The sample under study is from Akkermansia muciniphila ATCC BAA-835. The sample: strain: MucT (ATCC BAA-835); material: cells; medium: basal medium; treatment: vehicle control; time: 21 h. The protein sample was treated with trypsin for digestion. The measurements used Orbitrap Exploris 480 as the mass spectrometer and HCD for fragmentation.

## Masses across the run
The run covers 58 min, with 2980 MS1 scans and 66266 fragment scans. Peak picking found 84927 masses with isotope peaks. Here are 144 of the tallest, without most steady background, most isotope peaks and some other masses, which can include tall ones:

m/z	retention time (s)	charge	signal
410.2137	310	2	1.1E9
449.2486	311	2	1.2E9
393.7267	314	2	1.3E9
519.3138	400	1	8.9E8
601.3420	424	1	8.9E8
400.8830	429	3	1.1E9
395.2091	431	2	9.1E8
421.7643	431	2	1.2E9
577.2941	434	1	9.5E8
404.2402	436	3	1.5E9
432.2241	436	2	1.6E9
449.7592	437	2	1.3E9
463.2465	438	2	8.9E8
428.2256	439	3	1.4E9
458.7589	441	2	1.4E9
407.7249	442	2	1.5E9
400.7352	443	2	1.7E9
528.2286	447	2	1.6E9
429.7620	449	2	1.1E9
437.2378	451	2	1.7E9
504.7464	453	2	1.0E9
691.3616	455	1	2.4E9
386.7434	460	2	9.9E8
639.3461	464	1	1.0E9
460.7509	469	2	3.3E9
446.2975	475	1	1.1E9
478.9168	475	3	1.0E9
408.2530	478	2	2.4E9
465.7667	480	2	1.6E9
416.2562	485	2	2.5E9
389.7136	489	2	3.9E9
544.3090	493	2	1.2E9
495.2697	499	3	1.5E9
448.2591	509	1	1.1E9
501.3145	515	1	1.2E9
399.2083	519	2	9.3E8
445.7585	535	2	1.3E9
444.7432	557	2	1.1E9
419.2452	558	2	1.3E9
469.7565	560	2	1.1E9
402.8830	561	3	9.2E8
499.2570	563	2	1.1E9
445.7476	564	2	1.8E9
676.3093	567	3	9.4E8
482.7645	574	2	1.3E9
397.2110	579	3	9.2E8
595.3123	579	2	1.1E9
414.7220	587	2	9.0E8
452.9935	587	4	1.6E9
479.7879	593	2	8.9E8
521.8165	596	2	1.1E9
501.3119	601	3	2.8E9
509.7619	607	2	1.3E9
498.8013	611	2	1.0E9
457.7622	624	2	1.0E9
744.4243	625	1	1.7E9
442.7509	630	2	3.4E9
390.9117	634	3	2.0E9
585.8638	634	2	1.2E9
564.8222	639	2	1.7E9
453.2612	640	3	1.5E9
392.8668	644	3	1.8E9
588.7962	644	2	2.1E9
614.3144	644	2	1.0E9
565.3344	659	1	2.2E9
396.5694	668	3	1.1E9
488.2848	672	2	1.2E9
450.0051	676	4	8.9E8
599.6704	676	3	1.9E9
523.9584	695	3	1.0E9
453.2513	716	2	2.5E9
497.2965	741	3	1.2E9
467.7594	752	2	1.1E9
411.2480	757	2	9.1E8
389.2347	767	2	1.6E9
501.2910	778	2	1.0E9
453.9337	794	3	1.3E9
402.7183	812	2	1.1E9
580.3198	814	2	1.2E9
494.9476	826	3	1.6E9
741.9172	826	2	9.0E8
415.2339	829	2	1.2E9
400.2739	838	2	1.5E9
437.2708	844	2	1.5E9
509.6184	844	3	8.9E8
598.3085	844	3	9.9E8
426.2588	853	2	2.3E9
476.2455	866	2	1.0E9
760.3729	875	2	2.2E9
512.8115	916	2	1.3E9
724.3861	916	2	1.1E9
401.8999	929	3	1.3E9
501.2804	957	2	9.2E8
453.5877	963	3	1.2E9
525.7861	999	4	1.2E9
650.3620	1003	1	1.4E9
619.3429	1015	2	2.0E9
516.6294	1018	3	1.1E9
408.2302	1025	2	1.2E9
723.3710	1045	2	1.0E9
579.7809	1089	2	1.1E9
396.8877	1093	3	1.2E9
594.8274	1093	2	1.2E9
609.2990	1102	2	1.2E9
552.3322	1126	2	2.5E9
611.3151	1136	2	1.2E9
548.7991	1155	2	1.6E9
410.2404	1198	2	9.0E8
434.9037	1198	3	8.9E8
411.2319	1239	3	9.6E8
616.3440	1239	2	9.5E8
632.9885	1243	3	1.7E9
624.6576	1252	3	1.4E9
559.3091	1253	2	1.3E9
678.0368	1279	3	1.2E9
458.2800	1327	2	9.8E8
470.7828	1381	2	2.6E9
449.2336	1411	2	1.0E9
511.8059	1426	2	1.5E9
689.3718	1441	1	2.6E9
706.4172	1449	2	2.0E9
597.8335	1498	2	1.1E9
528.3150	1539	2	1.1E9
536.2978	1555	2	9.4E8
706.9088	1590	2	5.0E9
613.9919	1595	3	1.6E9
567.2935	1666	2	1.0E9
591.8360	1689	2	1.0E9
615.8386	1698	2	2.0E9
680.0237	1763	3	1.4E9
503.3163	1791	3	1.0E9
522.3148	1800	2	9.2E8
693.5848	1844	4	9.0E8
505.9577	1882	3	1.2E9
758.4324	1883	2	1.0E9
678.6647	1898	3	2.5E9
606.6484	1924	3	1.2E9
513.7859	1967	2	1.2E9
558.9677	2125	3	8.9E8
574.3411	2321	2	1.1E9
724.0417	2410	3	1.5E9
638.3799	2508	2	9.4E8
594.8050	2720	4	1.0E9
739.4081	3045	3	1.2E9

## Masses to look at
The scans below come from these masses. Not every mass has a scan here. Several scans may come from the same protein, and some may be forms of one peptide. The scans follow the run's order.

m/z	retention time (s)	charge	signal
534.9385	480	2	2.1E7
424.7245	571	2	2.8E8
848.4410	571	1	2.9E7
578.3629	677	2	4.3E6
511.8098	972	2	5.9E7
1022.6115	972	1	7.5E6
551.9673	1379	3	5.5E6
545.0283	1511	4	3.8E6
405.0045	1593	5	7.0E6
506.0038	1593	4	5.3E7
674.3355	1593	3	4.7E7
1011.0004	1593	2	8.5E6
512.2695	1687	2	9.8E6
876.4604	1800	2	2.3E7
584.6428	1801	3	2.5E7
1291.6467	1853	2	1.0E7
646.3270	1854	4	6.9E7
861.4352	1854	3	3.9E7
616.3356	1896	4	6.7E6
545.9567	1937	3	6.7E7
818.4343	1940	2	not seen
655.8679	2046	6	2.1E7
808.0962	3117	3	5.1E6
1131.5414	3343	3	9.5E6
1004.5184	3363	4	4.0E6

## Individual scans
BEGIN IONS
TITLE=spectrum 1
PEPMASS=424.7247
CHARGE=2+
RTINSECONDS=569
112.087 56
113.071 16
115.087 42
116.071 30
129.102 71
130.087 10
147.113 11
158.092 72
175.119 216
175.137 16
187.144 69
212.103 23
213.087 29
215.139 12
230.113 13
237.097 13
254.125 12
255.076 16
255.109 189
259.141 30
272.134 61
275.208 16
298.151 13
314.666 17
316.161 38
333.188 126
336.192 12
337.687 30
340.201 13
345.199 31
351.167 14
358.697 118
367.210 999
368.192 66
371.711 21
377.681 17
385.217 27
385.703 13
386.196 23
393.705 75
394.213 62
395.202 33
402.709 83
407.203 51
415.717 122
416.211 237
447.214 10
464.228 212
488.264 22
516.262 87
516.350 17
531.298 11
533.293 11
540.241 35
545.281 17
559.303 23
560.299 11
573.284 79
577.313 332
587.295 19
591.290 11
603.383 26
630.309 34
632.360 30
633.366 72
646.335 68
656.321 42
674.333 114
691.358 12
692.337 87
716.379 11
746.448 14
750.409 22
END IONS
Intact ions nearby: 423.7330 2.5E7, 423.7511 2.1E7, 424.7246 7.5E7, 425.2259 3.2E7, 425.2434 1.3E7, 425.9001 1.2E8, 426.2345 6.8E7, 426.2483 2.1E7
Peptide call: DRLMGTR
Match confidence: 99%
From: 6-phosphofructokinase (Amuc_0210, B2UMA5)
Fragment matches: 367.210 = y6^2 | 577.313 = y5 | 416.211 = parent-NH3^2 | 175.119 = y1 | 464.228 = y4 | 255.109 = b2-NH3 | 333.188 = y3 | 415.717 = parent-H2O^2 | 358.697 = y6-NH3^2 | 674.333 = b6 | 516.262 = b4 | 573.284 = b5 | 158.092 = y1-NH3 | 646.335 = a6 | 368.192 = b3-NH3 | 272.134 = b2 | 112.087 = imm R-NH3 | 656.321 = b6-H2O | 316.161 = y3-NH3 | 259.141 = y2-NH3 | 385.217 = b3 | 559.303 = y5-H2O | 488.264 = a4 | 254.125 = b2-H2O | 716.379 = y6-NH3

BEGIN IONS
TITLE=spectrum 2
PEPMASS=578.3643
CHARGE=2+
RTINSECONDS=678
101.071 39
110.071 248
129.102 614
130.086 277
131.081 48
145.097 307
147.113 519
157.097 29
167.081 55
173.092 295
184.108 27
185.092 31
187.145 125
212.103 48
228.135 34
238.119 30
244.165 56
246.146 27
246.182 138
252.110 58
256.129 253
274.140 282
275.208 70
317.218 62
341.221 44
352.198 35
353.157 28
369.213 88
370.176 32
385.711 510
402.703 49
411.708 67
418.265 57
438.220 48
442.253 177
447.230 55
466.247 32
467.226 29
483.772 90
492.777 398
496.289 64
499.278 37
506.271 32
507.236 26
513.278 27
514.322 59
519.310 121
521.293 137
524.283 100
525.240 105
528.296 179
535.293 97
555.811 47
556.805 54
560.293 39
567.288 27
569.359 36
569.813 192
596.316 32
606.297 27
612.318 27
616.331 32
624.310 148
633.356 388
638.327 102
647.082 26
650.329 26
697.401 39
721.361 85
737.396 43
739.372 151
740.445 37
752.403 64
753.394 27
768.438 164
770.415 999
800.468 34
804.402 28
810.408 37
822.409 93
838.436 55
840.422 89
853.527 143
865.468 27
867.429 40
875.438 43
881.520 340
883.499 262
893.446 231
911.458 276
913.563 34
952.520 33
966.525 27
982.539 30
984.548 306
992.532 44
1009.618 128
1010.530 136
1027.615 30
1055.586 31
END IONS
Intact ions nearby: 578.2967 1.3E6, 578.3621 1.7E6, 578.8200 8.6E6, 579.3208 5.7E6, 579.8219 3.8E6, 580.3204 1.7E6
Peptide call: AAVRELGALKK
Match confidence: 60%
From: Uncharacterized protein (Amuc_0229, B2UMC3), if the peptide is right
Fragment matches: 129.102 = y1-H2O | 147.113 = y1 | 881.520 = b9 | 130.086 = y1-NH3 | 768.438 = b8 | 853.527 = a9 | 1009.618 = b10 | 275.208 = y2 | 697.401 = b7 | 740.445 = a8 | 569.359 = parent-H2O^2

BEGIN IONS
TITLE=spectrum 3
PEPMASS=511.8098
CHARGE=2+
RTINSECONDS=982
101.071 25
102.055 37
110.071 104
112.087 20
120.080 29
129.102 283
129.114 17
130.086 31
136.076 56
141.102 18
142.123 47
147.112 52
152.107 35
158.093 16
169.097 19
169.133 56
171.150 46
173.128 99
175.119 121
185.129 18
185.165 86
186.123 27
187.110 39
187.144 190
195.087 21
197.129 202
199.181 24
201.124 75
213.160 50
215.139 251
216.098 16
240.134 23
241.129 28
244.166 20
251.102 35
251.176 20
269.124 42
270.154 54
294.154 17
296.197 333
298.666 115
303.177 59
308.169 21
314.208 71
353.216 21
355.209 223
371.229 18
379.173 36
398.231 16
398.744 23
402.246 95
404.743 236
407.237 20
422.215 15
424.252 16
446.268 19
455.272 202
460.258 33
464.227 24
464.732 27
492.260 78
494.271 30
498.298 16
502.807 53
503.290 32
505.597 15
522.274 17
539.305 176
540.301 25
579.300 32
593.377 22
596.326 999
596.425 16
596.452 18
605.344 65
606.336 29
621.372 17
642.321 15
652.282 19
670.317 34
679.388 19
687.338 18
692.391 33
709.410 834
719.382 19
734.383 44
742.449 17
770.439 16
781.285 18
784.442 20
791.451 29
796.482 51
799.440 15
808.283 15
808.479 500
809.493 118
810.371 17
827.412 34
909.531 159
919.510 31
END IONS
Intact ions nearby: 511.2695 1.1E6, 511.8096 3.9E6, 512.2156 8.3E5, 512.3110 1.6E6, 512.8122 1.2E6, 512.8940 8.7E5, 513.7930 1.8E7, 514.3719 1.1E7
Peptide call: LTVLGHVQR
Match confidence: 99%
From: 6-phosphofructokinase (Amuc_0210, B2UMA5)
Fragment matches: 596.326 = y5 | 709.410 = y6 | 808.479 = y7 | 296.197 = b3-H2O | 215.139 = b2 | 404.743 = y7^2 | 355.209 = y6^2 | 455.272 = y8^2 | 197.129 = b2-H2O | 187.144 = a2 | 539.305 = y4 | 909.531 = y8 | 175.119 = y1 | 298.666 = y5^2 | 110.071 = imm H | 173.128 = internal TV-CO | 402.246 = y3 | 185.165 = internal VL-CO | 201.124 = internal TV | 314.208 = b3 | 303.177 = y2 | 270.154 = y4^2 | 502.807 = parent-H2O^2 | 213.160 = internal VL | 503.290 = parent-NH3^2 | 579.300 = y5-NH3 | 791.451 = y7-NH3 | 101.071 = imm Q | 593.377 = a6 | 308.169 = internal LGH | 195.087 = internal GH | 112.087 = imm R-NH3 | 407.237 = internal VLGH | 371.229 = internal TVLG | 522.274 = y4-NH3 | 294.154 = internal GHV | 129.114 = imm R | 621.372 = b6 | 158.093 = y1-NH3 | 422.215 = internal GHVQ
Probably co-isolated: EGRPTEKEILTCR [z=3] - 379.173 = y3 | 492.260 = y4 | 605.344 = y5 | 670.317 = b6 | 734.383 = y6

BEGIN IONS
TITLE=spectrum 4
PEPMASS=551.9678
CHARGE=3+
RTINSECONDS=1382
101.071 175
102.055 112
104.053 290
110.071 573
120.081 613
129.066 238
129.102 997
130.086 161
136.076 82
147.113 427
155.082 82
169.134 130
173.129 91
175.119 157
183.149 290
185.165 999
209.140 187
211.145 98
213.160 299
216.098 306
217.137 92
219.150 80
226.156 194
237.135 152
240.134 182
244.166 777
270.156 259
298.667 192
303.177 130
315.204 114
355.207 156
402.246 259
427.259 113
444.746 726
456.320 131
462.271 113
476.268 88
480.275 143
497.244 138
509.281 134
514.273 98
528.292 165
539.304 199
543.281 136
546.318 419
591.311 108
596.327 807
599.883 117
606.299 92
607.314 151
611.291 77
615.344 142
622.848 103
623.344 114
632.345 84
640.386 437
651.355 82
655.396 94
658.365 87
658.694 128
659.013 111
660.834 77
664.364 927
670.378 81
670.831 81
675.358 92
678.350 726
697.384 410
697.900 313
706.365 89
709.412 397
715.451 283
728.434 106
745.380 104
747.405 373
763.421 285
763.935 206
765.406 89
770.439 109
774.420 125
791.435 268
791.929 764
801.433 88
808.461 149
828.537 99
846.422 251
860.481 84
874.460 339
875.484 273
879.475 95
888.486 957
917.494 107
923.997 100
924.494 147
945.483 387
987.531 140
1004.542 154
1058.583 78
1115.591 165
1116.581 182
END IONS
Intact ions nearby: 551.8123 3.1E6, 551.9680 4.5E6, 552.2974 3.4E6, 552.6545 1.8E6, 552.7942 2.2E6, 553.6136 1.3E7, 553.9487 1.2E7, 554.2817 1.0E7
Against scan 3, this peptide measures about 631.28 Da heavier. Recurring here: that scan's y2, y3, y4, y4^2, y5, y5^2, y6 and y6^2. Moved by the same mass: scan 3's b2 to 846.422 (b8 here), b3 to 945.483 (b9 here).
Peptide call: AGMDTRLTVLGHVQR
Match confidence: 99%
From: 6-phosphofructokinase (Amuc_0210, B2UMA5)
Fragment matches: 596.327 = y5 | 791.929 = y14^2 | 110.071 = imm H | 640.386 = y11^2 | 709.412 = y6 | 945.483 = b9 | 697.900 = y12^2 | 104.053 = imm M | 763.421 = y13^2 | 402.246 = y3 | 270.156 = y4^2 | 846.422 = b8 | 129.066 = b2 | 539.304 = y4 | 298.667 = y5^2 | 101.071 = a2 | 528.292 = y14^3 | 1115.591 = b11 | 175.119 = y1 | 355.207 = y6^2 | 509.281 = y13^3 | 303.177 = y2 | 917.494 = a9
Probably co-isolated: IVFADRGKVNVEKGVEFAPK [z=4] - 147.113 = y1 | 213.160 = b2 | 244.166 = y2 | 315.204 = y3 | 462.271 = y4 | 591.311 = y5 | 747.405 = y7 | 1004.542 = y9

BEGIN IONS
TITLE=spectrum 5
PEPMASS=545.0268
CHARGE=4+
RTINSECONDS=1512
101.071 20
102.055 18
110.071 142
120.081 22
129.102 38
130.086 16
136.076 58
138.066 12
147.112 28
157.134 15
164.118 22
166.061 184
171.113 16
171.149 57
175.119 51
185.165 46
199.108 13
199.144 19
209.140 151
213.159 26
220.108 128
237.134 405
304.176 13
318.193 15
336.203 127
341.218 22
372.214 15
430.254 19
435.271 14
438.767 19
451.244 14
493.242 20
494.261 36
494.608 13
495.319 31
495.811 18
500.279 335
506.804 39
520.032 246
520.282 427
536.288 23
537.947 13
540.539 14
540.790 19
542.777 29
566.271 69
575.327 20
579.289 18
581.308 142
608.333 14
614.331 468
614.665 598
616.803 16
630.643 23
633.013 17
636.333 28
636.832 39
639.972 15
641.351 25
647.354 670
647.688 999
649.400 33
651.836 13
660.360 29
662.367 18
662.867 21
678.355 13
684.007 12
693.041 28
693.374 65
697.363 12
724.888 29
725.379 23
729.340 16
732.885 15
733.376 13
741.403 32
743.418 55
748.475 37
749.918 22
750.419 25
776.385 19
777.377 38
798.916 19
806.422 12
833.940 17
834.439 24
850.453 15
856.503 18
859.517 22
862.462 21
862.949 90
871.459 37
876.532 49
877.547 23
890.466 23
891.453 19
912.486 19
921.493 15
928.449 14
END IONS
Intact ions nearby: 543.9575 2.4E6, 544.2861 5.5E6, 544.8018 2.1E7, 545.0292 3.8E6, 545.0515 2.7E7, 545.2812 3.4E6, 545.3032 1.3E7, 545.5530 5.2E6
Peptide call: RFFDYEFRKQAYEHLK
Match confidence: 90%
From: 6-phosphofructokinase (Amuc_0210, B2UMA5)
Fragment matches: 110.071 = imm H | 566.271 = b4 | 136.076 = imm Y | 129.102 = y1-H2O | 660.360 = y10^2 | 724.888 = y11^2 | 147.112 = y1 | 120.081 = imm F | 101.071 = imm Q | 102.055 = imm E | 130.086 = y1-NH3 | 729.340 = b5 | 639.972 = b14^3 | 928.449 = y14-H2O^2 | 451.244 = b3 | 537.947 = y12^3 | 304.176 = b2 | 806.422 = y12^2
Probably co-isolated: VHVVGADGTGRDRIPAWITR [z=4] - 175.119 = y1 | 237.134 = b2 | 336.203 = b3 | 435.271 = b4 | 575.327 = y4 | 678.355 = b7 | 743.418 = y6 | 856.503 = y7

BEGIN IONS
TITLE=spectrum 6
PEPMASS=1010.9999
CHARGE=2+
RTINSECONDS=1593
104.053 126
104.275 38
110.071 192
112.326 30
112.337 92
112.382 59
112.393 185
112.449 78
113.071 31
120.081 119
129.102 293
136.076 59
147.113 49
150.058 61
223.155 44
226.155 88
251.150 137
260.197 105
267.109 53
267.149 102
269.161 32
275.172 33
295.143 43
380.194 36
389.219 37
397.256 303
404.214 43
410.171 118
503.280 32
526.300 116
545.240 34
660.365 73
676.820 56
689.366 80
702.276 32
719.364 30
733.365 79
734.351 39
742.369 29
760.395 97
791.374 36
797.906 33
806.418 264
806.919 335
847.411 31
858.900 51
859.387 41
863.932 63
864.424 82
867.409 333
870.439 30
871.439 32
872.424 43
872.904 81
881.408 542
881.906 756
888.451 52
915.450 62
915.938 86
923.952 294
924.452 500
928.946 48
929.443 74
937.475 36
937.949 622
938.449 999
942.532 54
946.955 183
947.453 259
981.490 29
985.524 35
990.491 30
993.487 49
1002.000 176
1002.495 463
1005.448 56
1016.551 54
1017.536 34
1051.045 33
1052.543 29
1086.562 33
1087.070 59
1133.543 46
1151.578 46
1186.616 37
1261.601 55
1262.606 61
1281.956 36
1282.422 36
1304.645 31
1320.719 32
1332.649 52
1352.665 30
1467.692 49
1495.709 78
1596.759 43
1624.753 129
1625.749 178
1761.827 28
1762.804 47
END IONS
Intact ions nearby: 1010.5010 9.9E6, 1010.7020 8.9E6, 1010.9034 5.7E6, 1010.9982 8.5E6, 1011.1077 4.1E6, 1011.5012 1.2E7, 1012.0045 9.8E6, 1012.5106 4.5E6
Relative to scan 5, the neutral mass is about 156.09 Da lighter. Recurring here: scan 5's y1, y10^2 and y12^2. Shifted by that mass: scan 5's b3 to 295.143 (b2 here), b4 to 410.171 (b3 here).
Peptide call: FFDYEFRKQAYEHLK
Match confidence: 99%
From: 6-phosphofructokinase (Amuc_0210, B2UMA5)
Fragment matches: 938.449 = b14^2 iso1 | 881.906 = b13^2 iso1 | 937.949 = b14^2 | 881.408 = b13^2 | 1002.495 = parent-NH3^2 | 806.919 = y12^2 iso1 | 397.256 = y3 | 129.102 = y1-H2O | 806.418 = y12^2 | 110.071 = imm H | 1625.749 = b12 iso1 | 1002.000 = parent-H2O^2 | 1624.753 = b12 | 120.081 = imm F | 410.171 = b3 | 526.300 = y4 | 260.197 = y2 | 267.149 = a2 | 760.395 = y6 | 872.904 = b13-NH3^2 | 689.366 = y5 | 1495.709 = b11 | 929.443 = b14-NH3^2 | 660.365 = y10^2 | 863.932 = y13^2 | 1262.606 = b9 iso1 | 136.076 = imm Y | 1005.448 = b7 | 1261.601 = b9 | 1016.551 = y8 | 1332.649 = b10 | 888.451 = y7 | 147.113 = y1 | 928.946 = b14-H2O^2 | 1133.543 = b8 | 295.143 = b2 | 1596.759 = a12 | 937.475 = y14^2 | 380.194 = internal EHL | 797.906 = y12-NH3^2 | 871.439 = y7-NH3 | 702.276 = b5 | 1304.645 = a10 | 870.439 = y7-H2O | 1761.827 = b13

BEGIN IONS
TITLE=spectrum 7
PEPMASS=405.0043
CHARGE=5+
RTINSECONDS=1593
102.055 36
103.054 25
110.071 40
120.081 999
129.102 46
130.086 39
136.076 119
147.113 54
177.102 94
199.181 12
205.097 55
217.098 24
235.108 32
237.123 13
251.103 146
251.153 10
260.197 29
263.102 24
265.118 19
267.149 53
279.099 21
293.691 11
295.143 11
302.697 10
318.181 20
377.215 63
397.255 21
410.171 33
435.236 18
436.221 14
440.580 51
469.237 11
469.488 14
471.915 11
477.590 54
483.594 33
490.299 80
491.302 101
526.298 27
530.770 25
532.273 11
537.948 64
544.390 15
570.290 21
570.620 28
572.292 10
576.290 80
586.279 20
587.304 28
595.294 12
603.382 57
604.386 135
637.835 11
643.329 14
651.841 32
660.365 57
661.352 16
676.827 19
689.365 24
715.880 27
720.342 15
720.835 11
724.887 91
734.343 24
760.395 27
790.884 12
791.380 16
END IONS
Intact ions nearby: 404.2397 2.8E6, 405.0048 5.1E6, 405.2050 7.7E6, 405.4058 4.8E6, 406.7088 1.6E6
Same neutral mass as scan 6, at another charge and at about the same time. Recurring here: that scan's b3, y1, y2, y3, y4, y5, y6 and y10^2.
Peptide call: FFDYEFRKQAYEHLK
Match confidence: 99%
From: 6-phosphofructokinase (Amuc_0210, B2UMA5)
Fragment matches: 120.081 = imm F | 251.103 = internal DY-CO | 136.076 = imm Y | 724.887 = y11^2 | 576.290 = y13^3 | 537.948 = y12^3 | 660.365 = y10^2 | 147.113 = y1 | 267.149 = a2 | 440.580 = y10^3 | 129.102 = y1-H2O | 110.071 = imm H | 130.086 = y1-NH3 | 102.055 = imm E | 410.171 = b3 | 483.594 = y11^3 | 235.108 = internal AY | 260.197 = y2 | 715.880 = y11-H2O^2 | 760.395 = y6 | 526.298 = y4 | 689.365 = y5 | 263.102 = internal FD | 279.099 = internal DY | 397.255 = y3 | 436.221 = y7-NH3^2 | 295.143 = b2 | 251.153 = internal HL
Probably co-isolated: GFLLTTR [z=2] - 205.097 = b2 | 318.181 = b3 | 377.215 = y3 | 490.299 = y4 | 603.382 = y5

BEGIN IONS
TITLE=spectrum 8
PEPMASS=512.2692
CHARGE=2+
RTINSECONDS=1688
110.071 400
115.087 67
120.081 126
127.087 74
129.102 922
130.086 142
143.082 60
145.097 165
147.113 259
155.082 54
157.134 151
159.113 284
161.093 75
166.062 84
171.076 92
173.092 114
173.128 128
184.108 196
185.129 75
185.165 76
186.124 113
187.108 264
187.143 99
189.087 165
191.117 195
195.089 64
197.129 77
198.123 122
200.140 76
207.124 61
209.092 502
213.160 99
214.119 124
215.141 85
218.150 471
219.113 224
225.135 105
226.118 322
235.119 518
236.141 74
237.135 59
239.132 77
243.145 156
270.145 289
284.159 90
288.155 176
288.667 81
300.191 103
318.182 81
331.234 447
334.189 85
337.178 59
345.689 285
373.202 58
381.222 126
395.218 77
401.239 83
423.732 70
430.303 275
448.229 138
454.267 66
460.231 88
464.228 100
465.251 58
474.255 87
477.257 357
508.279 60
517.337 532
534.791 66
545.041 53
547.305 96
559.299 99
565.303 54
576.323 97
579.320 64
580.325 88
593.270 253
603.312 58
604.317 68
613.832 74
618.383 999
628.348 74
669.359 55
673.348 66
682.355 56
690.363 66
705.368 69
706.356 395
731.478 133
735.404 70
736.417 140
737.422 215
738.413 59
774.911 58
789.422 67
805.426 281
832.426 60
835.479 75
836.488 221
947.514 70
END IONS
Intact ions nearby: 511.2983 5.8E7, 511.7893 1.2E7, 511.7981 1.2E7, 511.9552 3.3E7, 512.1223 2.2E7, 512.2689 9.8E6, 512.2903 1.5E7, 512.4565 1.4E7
Peptide call: AFVIETMGR
Match confidence: 90%
From: 6-phosphofructokinase (Amuc_0210, B2UMA5)
Fragment matches: 706.356 = y6 | 805.426 = y7 | 593.270 = y5 | 219.113 = b2 | 191.117 = a2 | 120.081 = imm F | 464.228 = y4 | 318.182 = b3

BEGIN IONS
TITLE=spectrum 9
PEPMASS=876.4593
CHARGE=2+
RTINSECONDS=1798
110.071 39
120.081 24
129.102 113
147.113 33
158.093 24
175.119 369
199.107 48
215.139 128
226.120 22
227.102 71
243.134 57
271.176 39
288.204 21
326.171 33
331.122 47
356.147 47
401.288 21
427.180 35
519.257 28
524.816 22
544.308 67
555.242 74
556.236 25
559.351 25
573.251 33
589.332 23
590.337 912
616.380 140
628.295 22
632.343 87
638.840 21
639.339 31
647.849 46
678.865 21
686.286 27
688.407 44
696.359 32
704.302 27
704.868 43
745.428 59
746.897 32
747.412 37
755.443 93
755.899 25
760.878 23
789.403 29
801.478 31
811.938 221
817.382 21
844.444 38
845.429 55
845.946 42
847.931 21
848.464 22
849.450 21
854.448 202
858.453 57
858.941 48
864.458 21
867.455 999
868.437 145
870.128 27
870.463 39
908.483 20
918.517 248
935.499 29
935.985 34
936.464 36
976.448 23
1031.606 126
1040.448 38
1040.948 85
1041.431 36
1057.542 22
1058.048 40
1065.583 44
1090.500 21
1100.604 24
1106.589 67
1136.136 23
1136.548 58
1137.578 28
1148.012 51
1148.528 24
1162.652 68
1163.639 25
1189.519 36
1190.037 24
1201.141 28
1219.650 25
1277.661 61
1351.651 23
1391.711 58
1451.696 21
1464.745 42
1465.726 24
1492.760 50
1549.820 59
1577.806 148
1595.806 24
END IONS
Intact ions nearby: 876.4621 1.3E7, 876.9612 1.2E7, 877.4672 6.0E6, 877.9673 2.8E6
Peptide call: ELTNDMIYRGGTLLR
Match confidence: 99%
From: 6-phosphofructokinase (Amuc_0210, B2UMA5)
Fragment matches: 867.455 = parent-H2O^2 | 590.337 = y10^2 | 175.119 = y1 | 918.517 = y8-NH3 | 811.938 = y14^2 | 1577.806 = b14 | 616.380 = y6 | 215.139 = a2 | 1031.606 = y9-NH3 | 755.443 = y7-NH3 | 555.242 = b5-H2O | 1162.652 = y10-NH3 | 1277.661 = y11-NH3 | 1391.711 = y12-NH3 | 1136.548 = b9 | 243.134 = b2 | 1492.760 = y13-NH3 | 647.849 = y11^2 | 704.868 = y12^2 | 271.176 = y2-NH3 | 326.171 = b3-H2O | 573.251 = b5 | 696.359 = y12-NH3^2 | 639.339 = y11-NH3^2 | 789.403 = b14^2 | 704.302 = b6 | 686.286 = b6-H2O | 559.351 = y5 | 158.093 = y1-NH3 | 1351.651 = b12 | 524.816 = y9^2 | 817.382 = b7 | 288.204 = y2 | 638.840 = y11-H2O^2 | 401.288 = y3

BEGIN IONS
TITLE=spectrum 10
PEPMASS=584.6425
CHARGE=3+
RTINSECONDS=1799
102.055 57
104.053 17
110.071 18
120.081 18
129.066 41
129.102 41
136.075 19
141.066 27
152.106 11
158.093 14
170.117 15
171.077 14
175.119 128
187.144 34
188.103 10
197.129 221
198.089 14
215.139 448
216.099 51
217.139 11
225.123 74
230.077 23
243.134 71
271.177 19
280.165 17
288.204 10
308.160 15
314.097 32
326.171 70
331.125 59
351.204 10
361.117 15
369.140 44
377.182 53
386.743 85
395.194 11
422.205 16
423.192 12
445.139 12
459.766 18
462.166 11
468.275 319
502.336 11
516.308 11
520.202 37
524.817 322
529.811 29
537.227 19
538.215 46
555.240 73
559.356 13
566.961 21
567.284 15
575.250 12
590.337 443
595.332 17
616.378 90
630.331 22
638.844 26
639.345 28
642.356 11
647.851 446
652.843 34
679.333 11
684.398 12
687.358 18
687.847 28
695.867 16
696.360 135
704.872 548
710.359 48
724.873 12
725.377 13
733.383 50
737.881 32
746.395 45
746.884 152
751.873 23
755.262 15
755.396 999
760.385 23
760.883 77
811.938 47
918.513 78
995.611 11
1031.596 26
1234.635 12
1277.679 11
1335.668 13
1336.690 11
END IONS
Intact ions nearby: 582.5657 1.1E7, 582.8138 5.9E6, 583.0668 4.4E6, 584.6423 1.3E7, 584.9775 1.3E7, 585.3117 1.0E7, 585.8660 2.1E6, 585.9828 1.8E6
The same neutral mass as scan 9, at another charge and at about the same time. The peaks in common include that scan's y2, y5, y6, y9^2, y10^2, y11^2, y12^2 and y14^2.
Peptide call: ELTNDMIYRGGTLLR
Match confidence: 99%
From: 6-phosphofructokinase (Amuc_0210, B2UMA5)
Fragment matches: 755.396 = y13^2 | 704.872 = y12^2 | 215.139 = a2 | 647.851 = y11^2 | 590.337 = y10^2 | 524.817 = y9^2 | 468.275 = y8^2 | 746.884 = y13-NH3^2 | 696.360 = y12-NH3^2 | 175.119 = y1 | 616.378 = y6 | 386.743 = y7^2 | 918.513 = y8-NH3 | 225.123 = b2-H2O | 555.240 = b5-H2O | 243.134 = b2 | 326.171 = b3-H2O | 331.125 = internal TND | 102.055 = a1 | 216.099 = internal TN | 811.938 = y14^2 | 746.395 = y13-H2O^2 | 639.345 = y11-H2O^2 iso1 | 1031.596 = y9-NH3 | 638.844 = y11-H2O^2 | 230.077 = internal ND | 136.075 = imm Y | 271.177 = y2-NH3 | 459.766 = y8-NH3^2 | 104.053 = imm M | 695.867 = y12-H2O^2 | 361.117 = internal NDM | 158.093 = y1-NH3 | 198.089 = internal TN-H2O | 559.356 = y5 | 516.308 = y9-NH3^2 | 502.336 = y4 | 462.166 = internal TNDM | 288.204 = y2 | 188.103 = internal TN-CO

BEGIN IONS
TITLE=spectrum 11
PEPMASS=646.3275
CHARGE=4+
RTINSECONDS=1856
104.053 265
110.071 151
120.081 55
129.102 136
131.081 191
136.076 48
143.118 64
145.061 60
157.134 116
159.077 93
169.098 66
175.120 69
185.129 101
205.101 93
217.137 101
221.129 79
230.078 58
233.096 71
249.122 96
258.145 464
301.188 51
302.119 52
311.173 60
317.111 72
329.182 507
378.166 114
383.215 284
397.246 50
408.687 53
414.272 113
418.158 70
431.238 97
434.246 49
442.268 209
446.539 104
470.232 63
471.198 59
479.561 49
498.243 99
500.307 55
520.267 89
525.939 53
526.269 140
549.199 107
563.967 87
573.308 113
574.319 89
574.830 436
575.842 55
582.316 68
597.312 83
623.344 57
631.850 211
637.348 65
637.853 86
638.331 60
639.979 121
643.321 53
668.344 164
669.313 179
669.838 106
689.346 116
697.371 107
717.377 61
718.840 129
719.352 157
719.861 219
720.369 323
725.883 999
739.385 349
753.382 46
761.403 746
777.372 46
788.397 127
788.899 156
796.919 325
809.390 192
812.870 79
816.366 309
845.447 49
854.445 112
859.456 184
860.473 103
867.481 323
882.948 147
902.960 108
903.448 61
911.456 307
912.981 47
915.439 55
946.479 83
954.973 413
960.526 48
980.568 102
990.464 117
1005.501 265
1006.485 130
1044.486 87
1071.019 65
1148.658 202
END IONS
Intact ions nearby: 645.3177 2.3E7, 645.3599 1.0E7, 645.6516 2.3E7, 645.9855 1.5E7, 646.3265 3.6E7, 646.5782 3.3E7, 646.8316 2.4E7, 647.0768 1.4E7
Peptide call: SGIAIMTSGGDAAGMNPAIKAAVDHAR
Match confidence: 99%
From: 6-phosphofructokinase (Amuc_0210, B2UMA5)
Fragment matches: 725.883 = y14^2 | 761.403 = y15^2 | 329.182 = b4 | 258.145 = b3 | 574.830 = y11^2 | 954.973 = y20^2 | 739.385 = y7 | 796.919 = y16^2 | 867.481 = y8 | 911.456 = y19^2 | 383.215 = y3 | 104.053 = imm M | 1005.501 = y21^2 | 631.850 = y12^2 | 442.268 = b5 | 1148.658 = y11 | 668.344 = y6 | 788.899 = y16-NH3^2 iso1 | 110.071 = imm H | 882.948 = y18^2 | 788.397 = y16-NH3^2 | 990.464 = b11 | 157.134 = internal IA-CO | 573.308 = b6 | 414.272 = a5 | 854.445 = y17^2 | 697.371 = y13^2 | 980.568 = y9 | 185.129 = internal IA | 498.243 = y4 | 205.101 = internal MT-CO | 597.312 = y5 | 317.111 = internal SGGD | 233.096 = internal MT | 175.120 = y1 | 169.098 = internal PA | 1071.019 = y22^2 | 717.377 = y14-NH3^2 | 145.061 = b2 | 311.173 = b4-H2O | 230.078 = internal GGD | 623.344 = y12-NH3^2 | 301.188 = a4 | 434.246 = y8^2

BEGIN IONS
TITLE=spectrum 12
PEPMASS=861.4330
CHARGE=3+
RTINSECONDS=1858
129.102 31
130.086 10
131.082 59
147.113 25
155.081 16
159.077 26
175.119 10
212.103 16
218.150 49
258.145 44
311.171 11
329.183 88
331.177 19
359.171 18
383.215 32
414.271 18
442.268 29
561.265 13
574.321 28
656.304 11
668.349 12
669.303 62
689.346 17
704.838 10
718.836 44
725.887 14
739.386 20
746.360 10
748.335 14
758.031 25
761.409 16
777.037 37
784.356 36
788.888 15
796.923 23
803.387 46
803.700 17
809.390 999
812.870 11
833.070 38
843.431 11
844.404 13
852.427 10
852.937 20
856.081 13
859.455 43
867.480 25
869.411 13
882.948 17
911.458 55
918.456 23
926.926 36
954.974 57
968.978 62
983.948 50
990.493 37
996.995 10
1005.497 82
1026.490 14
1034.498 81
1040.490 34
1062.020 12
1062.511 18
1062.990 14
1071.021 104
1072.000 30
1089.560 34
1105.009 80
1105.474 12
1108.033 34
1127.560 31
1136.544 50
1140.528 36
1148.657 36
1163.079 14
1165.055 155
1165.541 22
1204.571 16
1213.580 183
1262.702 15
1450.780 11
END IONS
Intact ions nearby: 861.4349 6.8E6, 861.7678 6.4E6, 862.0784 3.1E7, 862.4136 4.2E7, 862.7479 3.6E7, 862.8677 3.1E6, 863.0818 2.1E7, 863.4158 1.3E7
The same neutral mass as scan 11, at another charge and at about the same time. Shared peaks include that scan's y14^2, y15^2, y16^2, y18^2, y19^2, y20^2, y21^2 and y22^2.
Peptide call: SGIAIMTSGGDAAGMNPAIKAAVDHAR
Match confidence: 99%
From: 6-phosphofructokinase (Amuc_0210, B2UMA5)
Fragment matches: 1071.021 = y22^2 | 329.183 = b4 | 1005.497 = y21^2 | 954.974 = y20^2 | 911.458 = y19^2 | 258.145 = b3 | 1148.657 = y11 | 383.215 = y3 | 1127.560 = y23^2 | 442.268 = b5 | 867.480 = y8 | 796.923 = y16^2 | 739.386 = y7 | 1062.511 = y22-NH3^2 | 414.271 = a5 | 882.948 = y18^2 | 761.409 = y15^2 | 1262.702 = y12 | 725.887 = y14^2 | 1163.079 = y24^2 | 1062.020 = y22-H2O^2 | 668.349 = y6 | 311.171 = b4-H2O | 175.119 = y1 | 996.995 = y21-NH3^2
Probably co-isolated: SAPGGFMTMKRDTDVMGLDNLEAK [z=3] - 147.113 = y1 | 159.077 = b2 | 218.150 = y2 | 574.321 = y5 | 689.346 = y6 | 859.455 = y8 | 990.493 = y9 | 1089.560 = y10

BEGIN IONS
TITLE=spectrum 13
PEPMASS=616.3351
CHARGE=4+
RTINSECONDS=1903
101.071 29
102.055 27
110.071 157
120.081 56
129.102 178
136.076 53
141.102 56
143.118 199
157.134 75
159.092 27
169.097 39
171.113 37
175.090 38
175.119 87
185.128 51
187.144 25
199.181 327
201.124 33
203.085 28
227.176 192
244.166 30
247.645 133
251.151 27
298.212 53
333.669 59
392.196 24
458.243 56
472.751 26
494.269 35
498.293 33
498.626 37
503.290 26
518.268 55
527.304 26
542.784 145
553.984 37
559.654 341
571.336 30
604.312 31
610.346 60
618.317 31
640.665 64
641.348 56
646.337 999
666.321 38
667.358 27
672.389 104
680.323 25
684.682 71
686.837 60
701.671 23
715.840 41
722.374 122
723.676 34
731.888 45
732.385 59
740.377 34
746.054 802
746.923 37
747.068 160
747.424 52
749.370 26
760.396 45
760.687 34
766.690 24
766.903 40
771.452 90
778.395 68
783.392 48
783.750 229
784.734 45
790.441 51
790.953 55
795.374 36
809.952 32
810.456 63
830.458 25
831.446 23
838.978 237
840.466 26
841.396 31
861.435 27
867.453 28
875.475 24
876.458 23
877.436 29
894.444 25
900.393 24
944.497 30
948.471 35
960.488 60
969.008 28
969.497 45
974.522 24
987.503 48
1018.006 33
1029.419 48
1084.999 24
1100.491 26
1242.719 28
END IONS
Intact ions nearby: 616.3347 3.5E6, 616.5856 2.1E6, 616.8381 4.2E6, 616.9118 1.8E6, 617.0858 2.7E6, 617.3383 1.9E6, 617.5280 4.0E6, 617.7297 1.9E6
Peptide call: ILAIDPAIRNTGYAVVEGDYRR
Match confidence: 90%
From: Crossover junction endodeoxyribonuclease RuvC (ruvC, B2UP63)
Fragment matches: 646.337 = y17^3 | 746.054 = y20^3 | 199.181 = a2 | 783.750 = y21^3 | 143.118 = internal AV-CO | 227.176 = b2 | 247.645 = y3^2 | 722.374 = y19^3 | 175.119 = y1 | 157.134 = internal LA-CO | 684.682 = y18^3 | 960.488 = y17-NH3^2 | 333.669 = y5^2 | 141.102 = internal PA-CO | 136.076 = imm Y | 298.212 = b3 | 185.128 = internal LA | 169.097 = internal PA | 171.113 = internal AV | 795.374 = y6 | 1018.006 = y18-NH3^2 | 969.008 = y17^2 | 102.055 = imm E | 894.444 = y7

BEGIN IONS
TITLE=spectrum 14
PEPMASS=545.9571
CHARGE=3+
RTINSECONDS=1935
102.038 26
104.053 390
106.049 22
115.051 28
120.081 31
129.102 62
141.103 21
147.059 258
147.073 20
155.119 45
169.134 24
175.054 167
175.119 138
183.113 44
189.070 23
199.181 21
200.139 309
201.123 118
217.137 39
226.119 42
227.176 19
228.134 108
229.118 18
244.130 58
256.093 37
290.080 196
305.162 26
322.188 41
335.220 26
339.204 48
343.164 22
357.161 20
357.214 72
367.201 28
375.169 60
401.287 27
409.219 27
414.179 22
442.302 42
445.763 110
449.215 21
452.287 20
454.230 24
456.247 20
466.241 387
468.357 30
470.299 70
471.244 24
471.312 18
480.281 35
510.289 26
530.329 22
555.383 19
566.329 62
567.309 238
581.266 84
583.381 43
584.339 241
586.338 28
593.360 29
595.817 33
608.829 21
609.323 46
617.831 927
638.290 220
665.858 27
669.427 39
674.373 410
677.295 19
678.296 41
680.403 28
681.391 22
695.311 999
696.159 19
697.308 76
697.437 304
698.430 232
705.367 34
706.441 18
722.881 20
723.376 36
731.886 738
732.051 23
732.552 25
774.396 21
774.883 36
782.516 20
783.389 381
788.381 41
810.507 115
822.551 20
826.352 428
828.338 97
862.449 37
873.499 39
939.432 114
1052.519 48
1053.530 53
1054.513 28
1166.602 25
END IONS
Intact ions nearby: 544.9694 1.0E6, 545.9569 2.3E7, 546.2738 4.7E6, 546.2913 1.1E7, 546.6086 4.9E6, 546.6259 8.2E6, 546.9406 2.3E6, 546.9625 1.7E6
Peptide call: NIDKLIIMGGDGSFR
Match confidence: 99%
From: 6-phosphofructokinase (Amuc_0210, B2UMA5)
Fragment matches: 695.311 = y7 | 826.352 = y8 | 104.053 = imm M | 466.241 = y4 | 200.139 = a2 | 584.339 = b5 | 567.309 = b5-NH3 | 638.290 = y6 | 175.119 = y1 | 201.123 = internal ID-CO | 810.507 = b7 | 939.432 = y9 | 228.134 = b2 | 581.266 = y5 | 357.214 = internal IDK | 470.299 = internal IDKL | 566.329 = b5-H2O | 244.130 = internal DK | 1053.530 = y10 iso1 | 1052.519 = y10 | 322.188 = y2 | 120.081 = imm F | 468.357 = internal KLII | 680.403 = b6-NH3 | 115.051 = internal GG | 409.219 = y3 | 305.162 = y2-NH3 | 454.230 = b4-NH3 | 189.070 = internal MG | 343.164 = b3 | 449.215 = y4-NH3 | 199.181 = internal LI-CO | 782.516 = a7 | 227.176 = internal LI | 677.295 = y7-H2O | 229.118 = internal ID

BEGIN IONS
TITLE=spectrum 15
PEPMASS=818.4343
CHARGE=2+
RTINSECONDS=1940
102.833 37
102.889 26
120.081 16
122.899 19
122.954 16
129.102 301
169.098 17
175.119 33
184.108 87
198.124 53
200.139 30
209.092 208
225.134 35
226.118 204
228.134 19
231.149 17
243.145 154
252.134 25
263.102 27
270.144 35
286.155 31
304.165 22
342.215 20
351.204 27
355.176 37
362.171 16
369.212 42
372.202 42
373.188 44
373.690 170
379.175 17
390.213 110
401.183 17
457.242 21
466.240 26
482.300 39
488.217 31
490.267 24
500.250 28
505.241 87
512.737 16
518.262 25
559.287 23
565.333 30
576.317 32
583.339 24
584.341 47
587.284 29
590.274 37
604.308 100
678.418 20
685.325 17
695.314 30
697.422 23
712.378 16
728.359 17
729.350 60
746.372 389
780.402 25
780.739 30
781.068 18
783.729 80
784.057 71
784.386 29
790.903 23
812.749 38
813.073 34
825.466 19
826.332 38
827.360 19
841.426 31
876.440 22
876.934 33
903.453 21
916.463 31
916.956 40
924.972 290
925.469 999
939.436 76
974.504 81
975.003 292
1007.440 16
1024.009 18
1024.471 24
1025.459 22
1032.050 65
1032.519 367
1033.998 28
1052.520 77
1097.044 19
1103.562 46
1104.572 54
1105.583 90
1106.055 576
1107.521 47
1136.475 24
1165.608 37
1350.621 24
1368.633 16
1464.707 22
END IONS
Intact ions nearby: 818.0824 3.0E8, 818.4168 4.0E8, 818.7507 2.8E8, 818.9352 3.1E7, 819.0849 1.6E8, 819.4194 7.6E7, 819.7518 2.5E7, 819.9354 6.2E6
The same neutral mass as scan 14, in a different charge state and at about the same time. Recurring here: scan 14's b2, b5, y1, y4, y7, y9 and y10.
Peptide call: NIDKLIIMGGDGSFR
Match confidence: 90%
From: 6-phosphofructokinase (Amuc_0210, B2UMA5)
Fragment matches: 1052.520 = y10 | 939.436 = y9 | 584.341 = b5 | 1165.608 = y11 | 175.119 = y1 | 695.314 = y7 | 200.139 = a2 | 466.240 = y4 | 697.422 = b6 | 228.134 = b2 | 120.081 = imm F
Probably co-isolated: NKFDVPATVLTIEYDPNRTCR [z=3] - 243.145 = b2 | 379.175 = y3 | 390.213 = b3 | 505.241 = b4 | 604.308 = b5 | 746.372 = y6

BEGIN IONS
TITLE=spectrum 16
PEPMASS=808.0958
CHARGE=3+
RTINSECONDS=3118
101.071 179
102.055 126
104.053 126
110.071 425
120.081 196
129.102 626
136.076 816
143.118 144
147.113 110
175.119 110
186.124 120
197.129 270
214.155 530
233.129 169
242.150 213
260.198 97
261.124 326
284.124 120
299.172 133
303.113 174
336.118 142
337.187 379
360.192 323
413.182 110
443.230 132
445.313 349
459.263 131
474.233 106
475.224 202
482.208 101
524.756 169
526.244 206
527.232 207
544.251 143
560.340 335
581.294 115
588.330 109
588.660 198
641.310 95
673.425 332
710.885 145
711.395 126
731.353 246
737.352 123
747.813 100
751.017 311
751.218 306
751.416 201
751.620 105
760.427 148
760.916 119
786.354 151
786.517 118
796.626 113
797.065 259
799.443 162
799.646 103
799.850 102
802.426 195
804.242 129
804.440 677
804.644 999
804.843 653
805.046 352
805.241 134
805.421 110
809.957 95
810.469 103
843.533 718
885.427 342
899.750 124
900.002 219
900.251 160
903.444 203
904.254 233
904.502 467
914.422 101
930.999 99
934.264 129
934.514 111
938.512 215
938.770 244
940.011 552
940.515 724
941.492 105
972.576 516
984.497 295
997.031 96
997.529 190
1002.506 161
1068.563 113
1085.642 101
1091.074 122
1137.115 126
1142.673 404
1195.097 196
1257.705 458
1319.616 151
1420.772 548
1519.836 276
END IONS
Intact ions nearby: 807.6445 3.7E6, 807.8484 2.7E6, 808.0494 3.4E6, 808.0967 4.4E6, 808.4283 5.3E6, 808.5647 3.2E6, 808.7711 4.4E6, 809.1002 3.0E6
Peptide call: QLGMNPYVVYDGLEGLIDGKIK
Match confidence: 99%
From: 6-phosphofructokinase (Amuc_0210, B2UMA5)
Fragment matches: 136.076 = imm Y | 940.515 = y17^2 iso1 | 843.533 = y8 | 129.102 = y1-H2O | 940.011 = y17^2 | 1420.772 = y13 | 214.155 = a2 | 972.576 = y9 | 1257.705 = y12 | 1142.673 = y11 | 445.313 = y4 | 885.427 = b8-H2O | 560.340 = y5 | 673.425 = y6 | 261.124 = internal PY | 360.192 = internal PYV | 984.497 = b9-H2O | 1519.836 = y14 | 242.150 = b2 | 527.232 = b5-NH3 | 526.244 = b5-H2O | 903.444 = b8 | 751.416 = y14-H2O^2 | 802.426 = parent-NH3^3 | 997.529 = y18^2 iso1 | 101.071 = a1 | 303.113 = internal GMN | 233.129 = internal PY-CO | 1002.506 = b9 | 786.354 = b7-H2O | 1319.616 = b12-H2O | 760.427 = y14^2 | 710.885 = y13^2 | 544.251 = b5 | 336.118 = internal YDG | 299.172 = b3 | 459.263 = internal PYVV | 104.053 = imm M | 102.055 = imm E | 737.352 = internal PYVVYD | 1091.074 = y20^2 | 186.124 = internal GK | 786.517 = y7 | 413.182 = b4-NH3 | 147.113 = y1 | 474.233 = internal NPYV | 1085.642 = y10 | 930.999 = y17-H2O^2 | 260.198 = y2 | 997.031 = y18^2 | 641.310 = b6 | 809.957 = y15^2

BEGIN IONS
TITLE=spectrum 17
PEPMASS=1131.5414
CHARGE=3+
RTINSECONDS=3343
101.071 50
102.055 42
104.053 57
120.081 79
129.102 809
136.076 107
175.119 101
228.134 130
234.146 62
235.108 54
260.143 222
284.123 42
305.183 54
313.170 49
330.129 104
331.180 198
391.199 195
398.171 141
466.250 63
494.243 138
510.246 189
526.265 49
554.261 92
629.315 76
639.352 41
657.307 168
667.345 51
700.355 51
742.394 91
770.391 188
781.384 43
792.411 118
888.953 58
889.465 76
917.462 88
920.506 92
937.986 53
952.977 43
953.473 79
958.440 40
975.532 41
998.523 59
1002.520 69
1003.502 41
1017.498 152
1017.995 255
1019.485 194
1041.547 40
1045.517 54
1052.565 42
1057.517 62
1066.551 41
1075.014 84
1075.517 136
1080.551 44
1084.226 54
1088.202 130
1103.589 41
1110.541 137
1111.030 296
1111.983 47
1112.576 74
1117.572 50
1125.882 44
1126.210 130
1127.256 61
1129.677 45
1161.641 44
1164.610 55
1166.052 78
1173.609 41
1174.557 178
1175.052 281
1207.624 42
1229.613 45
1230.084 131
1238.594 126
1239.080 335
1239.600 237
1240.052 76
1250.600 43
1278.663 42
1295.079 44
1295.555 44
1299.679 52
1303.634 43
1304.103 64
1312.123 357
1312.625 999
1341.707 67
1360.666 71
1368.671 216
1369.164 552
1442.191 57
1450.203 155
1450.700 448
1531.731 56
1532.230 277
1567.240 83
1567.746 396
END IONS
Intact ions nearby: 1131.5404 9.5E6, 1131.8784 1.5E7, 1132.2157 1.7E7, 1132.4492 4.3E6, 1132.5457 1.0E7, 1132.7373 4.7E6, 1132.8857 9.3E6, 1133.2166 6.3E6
Peptide call: MKAYYIFQQADEETISNILDWMRNQER
Match confidence: 85%
Could also be: MKAYYIFQQADEQTISDILDWMRNQER (10%)
Another sequence also explains some of the peaks.
From: Uncharacterized protein (Amuc_0229, B2UMC3)
Fragment matches for the first candidate: 1312.625 = y21^2 iso1 | 1369.164 = y22^2 iso1 | 1450.700 = y23^2 iso1 | 1312.123 = y21^2 | 1175.052 = y19^2 iso1 | 1017.995 = y16^2 iso1 | 260.143 = b2 | 1368.671 = y22^2 | 331.180 = b3 | 1019.485 = y7 | 510.246 = y7^2 | 770.391 = b6 | 1174.557 = y19^2 | 657.307 = b5 | 1450.203 = y23^2 | 1017.498 = y16^2 | 398.171 = internal AYY | 494.243 = b4 | 1110.541 = y18^2 | 1075.517 = y17^2 iso1 | 1230.084 = y20-NH3^2 | 1126.210 = parent-NH3^3 iso1 | 1238.594 = y20^2 | 136.076 = imm Y | 175.119 = y1 | 742.394 = a6 | 917.462 = b7 | 1075.014 = y17^2 | 1567.240 = y25^2 | 120.081 = imm F | 953.473 = y15^2 iso1 | 1166.052 = y19-NH3^2 | 629.315 = a5 | 889.465 = a7 | 1360.666 = y10 | 466.250 = a4 | 104.053 = imm M | 1531.731 = y24^2 | 1045.517 = b8 | 101.071 = imm Q | 526.265 = internal KAYY | 313.170 = b3-H2O | 1125.882 = parent-NH3^3 | 781.384 = y12^2 | 952.977 = y15^2 | 102.055 = imm E

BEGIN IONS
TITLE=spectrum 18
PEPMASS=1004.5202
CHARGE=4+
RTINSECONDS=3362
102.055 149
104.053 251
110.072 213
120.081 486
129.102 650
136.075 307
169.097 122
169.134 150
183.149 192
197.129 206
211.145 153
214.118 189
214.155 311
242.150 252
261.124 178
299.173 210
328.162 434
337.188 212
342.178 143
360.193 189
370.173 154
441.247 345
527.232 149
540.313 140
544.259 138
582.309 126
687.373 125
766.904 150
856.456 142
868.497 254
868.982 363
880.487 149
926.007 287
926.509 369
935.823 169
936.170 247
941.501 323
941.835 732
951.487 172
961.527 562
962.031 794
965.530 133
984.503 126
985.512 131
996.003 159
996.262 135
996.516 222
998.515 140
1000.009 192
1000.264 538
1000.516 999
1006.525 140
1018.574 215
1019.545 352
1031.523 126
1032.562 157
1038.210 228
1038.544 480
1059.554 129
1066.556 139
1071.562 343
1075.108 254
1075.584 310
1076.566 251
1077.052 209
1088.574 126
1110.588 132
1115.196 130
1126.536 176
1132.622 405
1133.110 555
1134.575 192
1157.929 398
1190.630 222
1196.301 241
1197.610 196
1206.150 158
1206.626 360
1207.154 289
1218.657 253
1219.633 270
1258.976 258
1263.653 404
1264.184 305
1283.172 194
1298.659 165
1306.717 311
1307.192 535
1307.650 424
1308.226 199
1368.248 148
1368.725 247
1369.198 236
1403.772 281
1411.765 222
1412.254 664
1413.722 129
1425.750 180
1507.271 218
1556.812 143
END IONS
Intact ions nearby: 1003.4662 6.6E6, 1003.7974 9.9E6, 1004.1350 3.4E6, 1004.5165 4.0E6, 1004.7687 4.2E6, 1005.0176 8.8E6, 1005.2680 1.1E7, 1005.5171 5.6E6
Compared with scan 16, this peptide measures about 1592.79 Da heavier. Recurring here: scan 16's b2, b3 and b5. Moved by the same mass, divided by the ion's charge: scan 16's y13^2 to 1507.271 (y26^2 here), y14^2 to 1556.812 (y27^2 here).
Peptide call: QLGMNPYVVYDGLEGLIDGKIKEATRELTNDMIYR
Match confidence: 90%
From: 6-phosphofructokinase (Amuc_0210, B2UMA5)
Fragment matches: 1000.516 = parent-NH3^4 iso1 | 1000.264 = parent-NH3^4 | 1038.544 = y27^3 iso1 | 1157.929 = y30^3 | 1019.545 = y17^2 | 214.155 = a2 | 136.075 = imm Y | 1218.657 = y21^2 | 242.150 = b2 | 104.053 = imm M | 1038.210 = y27^3 | 1507.271 = y26^2 | 299.173 = b3 | 1077.052 = y18^2 | 1283.172 = y22^2 | 1000.009 = parent-H2O^4 | 1425.750 = y25^2 | 527.232 = b5-NH3 | 102.055 = imm E | 1368.248 = y24^2 | 1556.812 = y27^2 | 544.259 = b5 | 985.512 = b9-H2O iso1 | 582.309 = y4 | 984.503 = b9-H2O

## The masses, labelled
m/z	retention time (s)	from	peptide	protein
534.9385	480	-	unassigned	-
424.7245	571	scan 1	DRLMGTR	6-phosphofructokinase (B2UMA5)
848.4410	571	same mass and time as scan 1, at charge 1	DRLMGTR	6-phosphofructokinase (B2UMA5)
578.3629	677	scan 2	AAVRELGALKK (uncertain)	Uncharacterized protein (B2UMC3), if the peptide is right
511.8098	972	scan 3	LTVLGHVQR	6-phosphofructokinase (B2UMA5)
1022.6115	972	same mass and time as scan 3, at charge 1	LTVLGHVQR	6-phosphofructokinase (B2UMA5)
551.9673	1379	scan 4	AGMDTRLTVLGHVQR	6-phosphofructokinase (B2UMA5)
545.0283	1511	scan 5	RFFDYEFRKQAYEHLK	6-phosphofructokinase (B2UMA5)
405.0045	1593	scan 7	FFDYEFRKQAYEHLK	6-phosphofructokinase (B2UMA5)
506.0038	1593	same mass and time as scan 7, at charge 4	FFDYEFRKQAYEHLK	6-phosphofructokinase (B2UMA5)
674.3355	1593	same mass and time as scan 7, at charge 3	FFDYEFRKQAYEHLK	6-phosphofructokinase (B2UMA5)
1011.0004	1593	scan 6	FFDYEFRKQAYEHLK	6-phosphofructokinase (B2UMA5)
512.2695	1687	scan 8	AFVIETMGR	6-phosphofructokinase (B2UMA5)
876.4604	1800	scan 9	ELTNDMIYRGGTLLR	6-phosphofructokinase (B2UMA5)
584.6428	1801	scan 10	ELTNDMIYRGGTLLR	6-phosphofructokinase (B2UMA5)
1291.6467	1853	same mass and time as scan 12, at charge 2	SGIAIMTSGGDAAGMNPAIKAAVDHAR	6-phosphofructokinase (B2UMA5)
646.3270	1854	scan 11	SGIAIMTSGGDAAGMNPAIKAAVDHAR	6-phosphofructokinase (B2UMA5)
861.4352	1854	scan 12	SGIAIMTSGGDAAGMNPAIKAAVDHAR	6-phosphofructokinase (B2UMA5)
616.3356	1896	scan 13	ILAIDPAIRNTGYAVVEGDYRR	ruvC
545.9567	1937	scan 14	NIDKLIIMGGDGSFR	6-phosphofructokinase (B2UMA5)
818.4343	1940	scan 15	NIDKLIIMGGDGSFR	6-phosphofructokinase (B2UMA5)
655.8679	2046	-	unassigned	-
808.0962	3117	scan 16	QLGMNPYVVYDGLEGLIDGKIK	6-phosphofructokinase (B2UMA5)
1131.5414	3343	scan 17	MKAYYIFQQADEETISNILDWMRNQER	Uncharacterized protein (B2UMC3)
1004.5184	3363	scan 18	QLGMNPYVVYDGLEGLIDGKIKEATRELTNDMIYR	6-phosphofructokinase (B2UMA5)

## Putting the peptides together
- Scans 1, 3, 4, 5, 6, 7, 8, 9, 10, 11, 12, 14, 15, 16 and 18: 11 peptides of 6-phosphofructokinase (Amuc_0210, B2UMA5). These scans cover residues 2-69, 75-90, 93-107, 164-172, 239-253 and 261-267 of its 320 residues.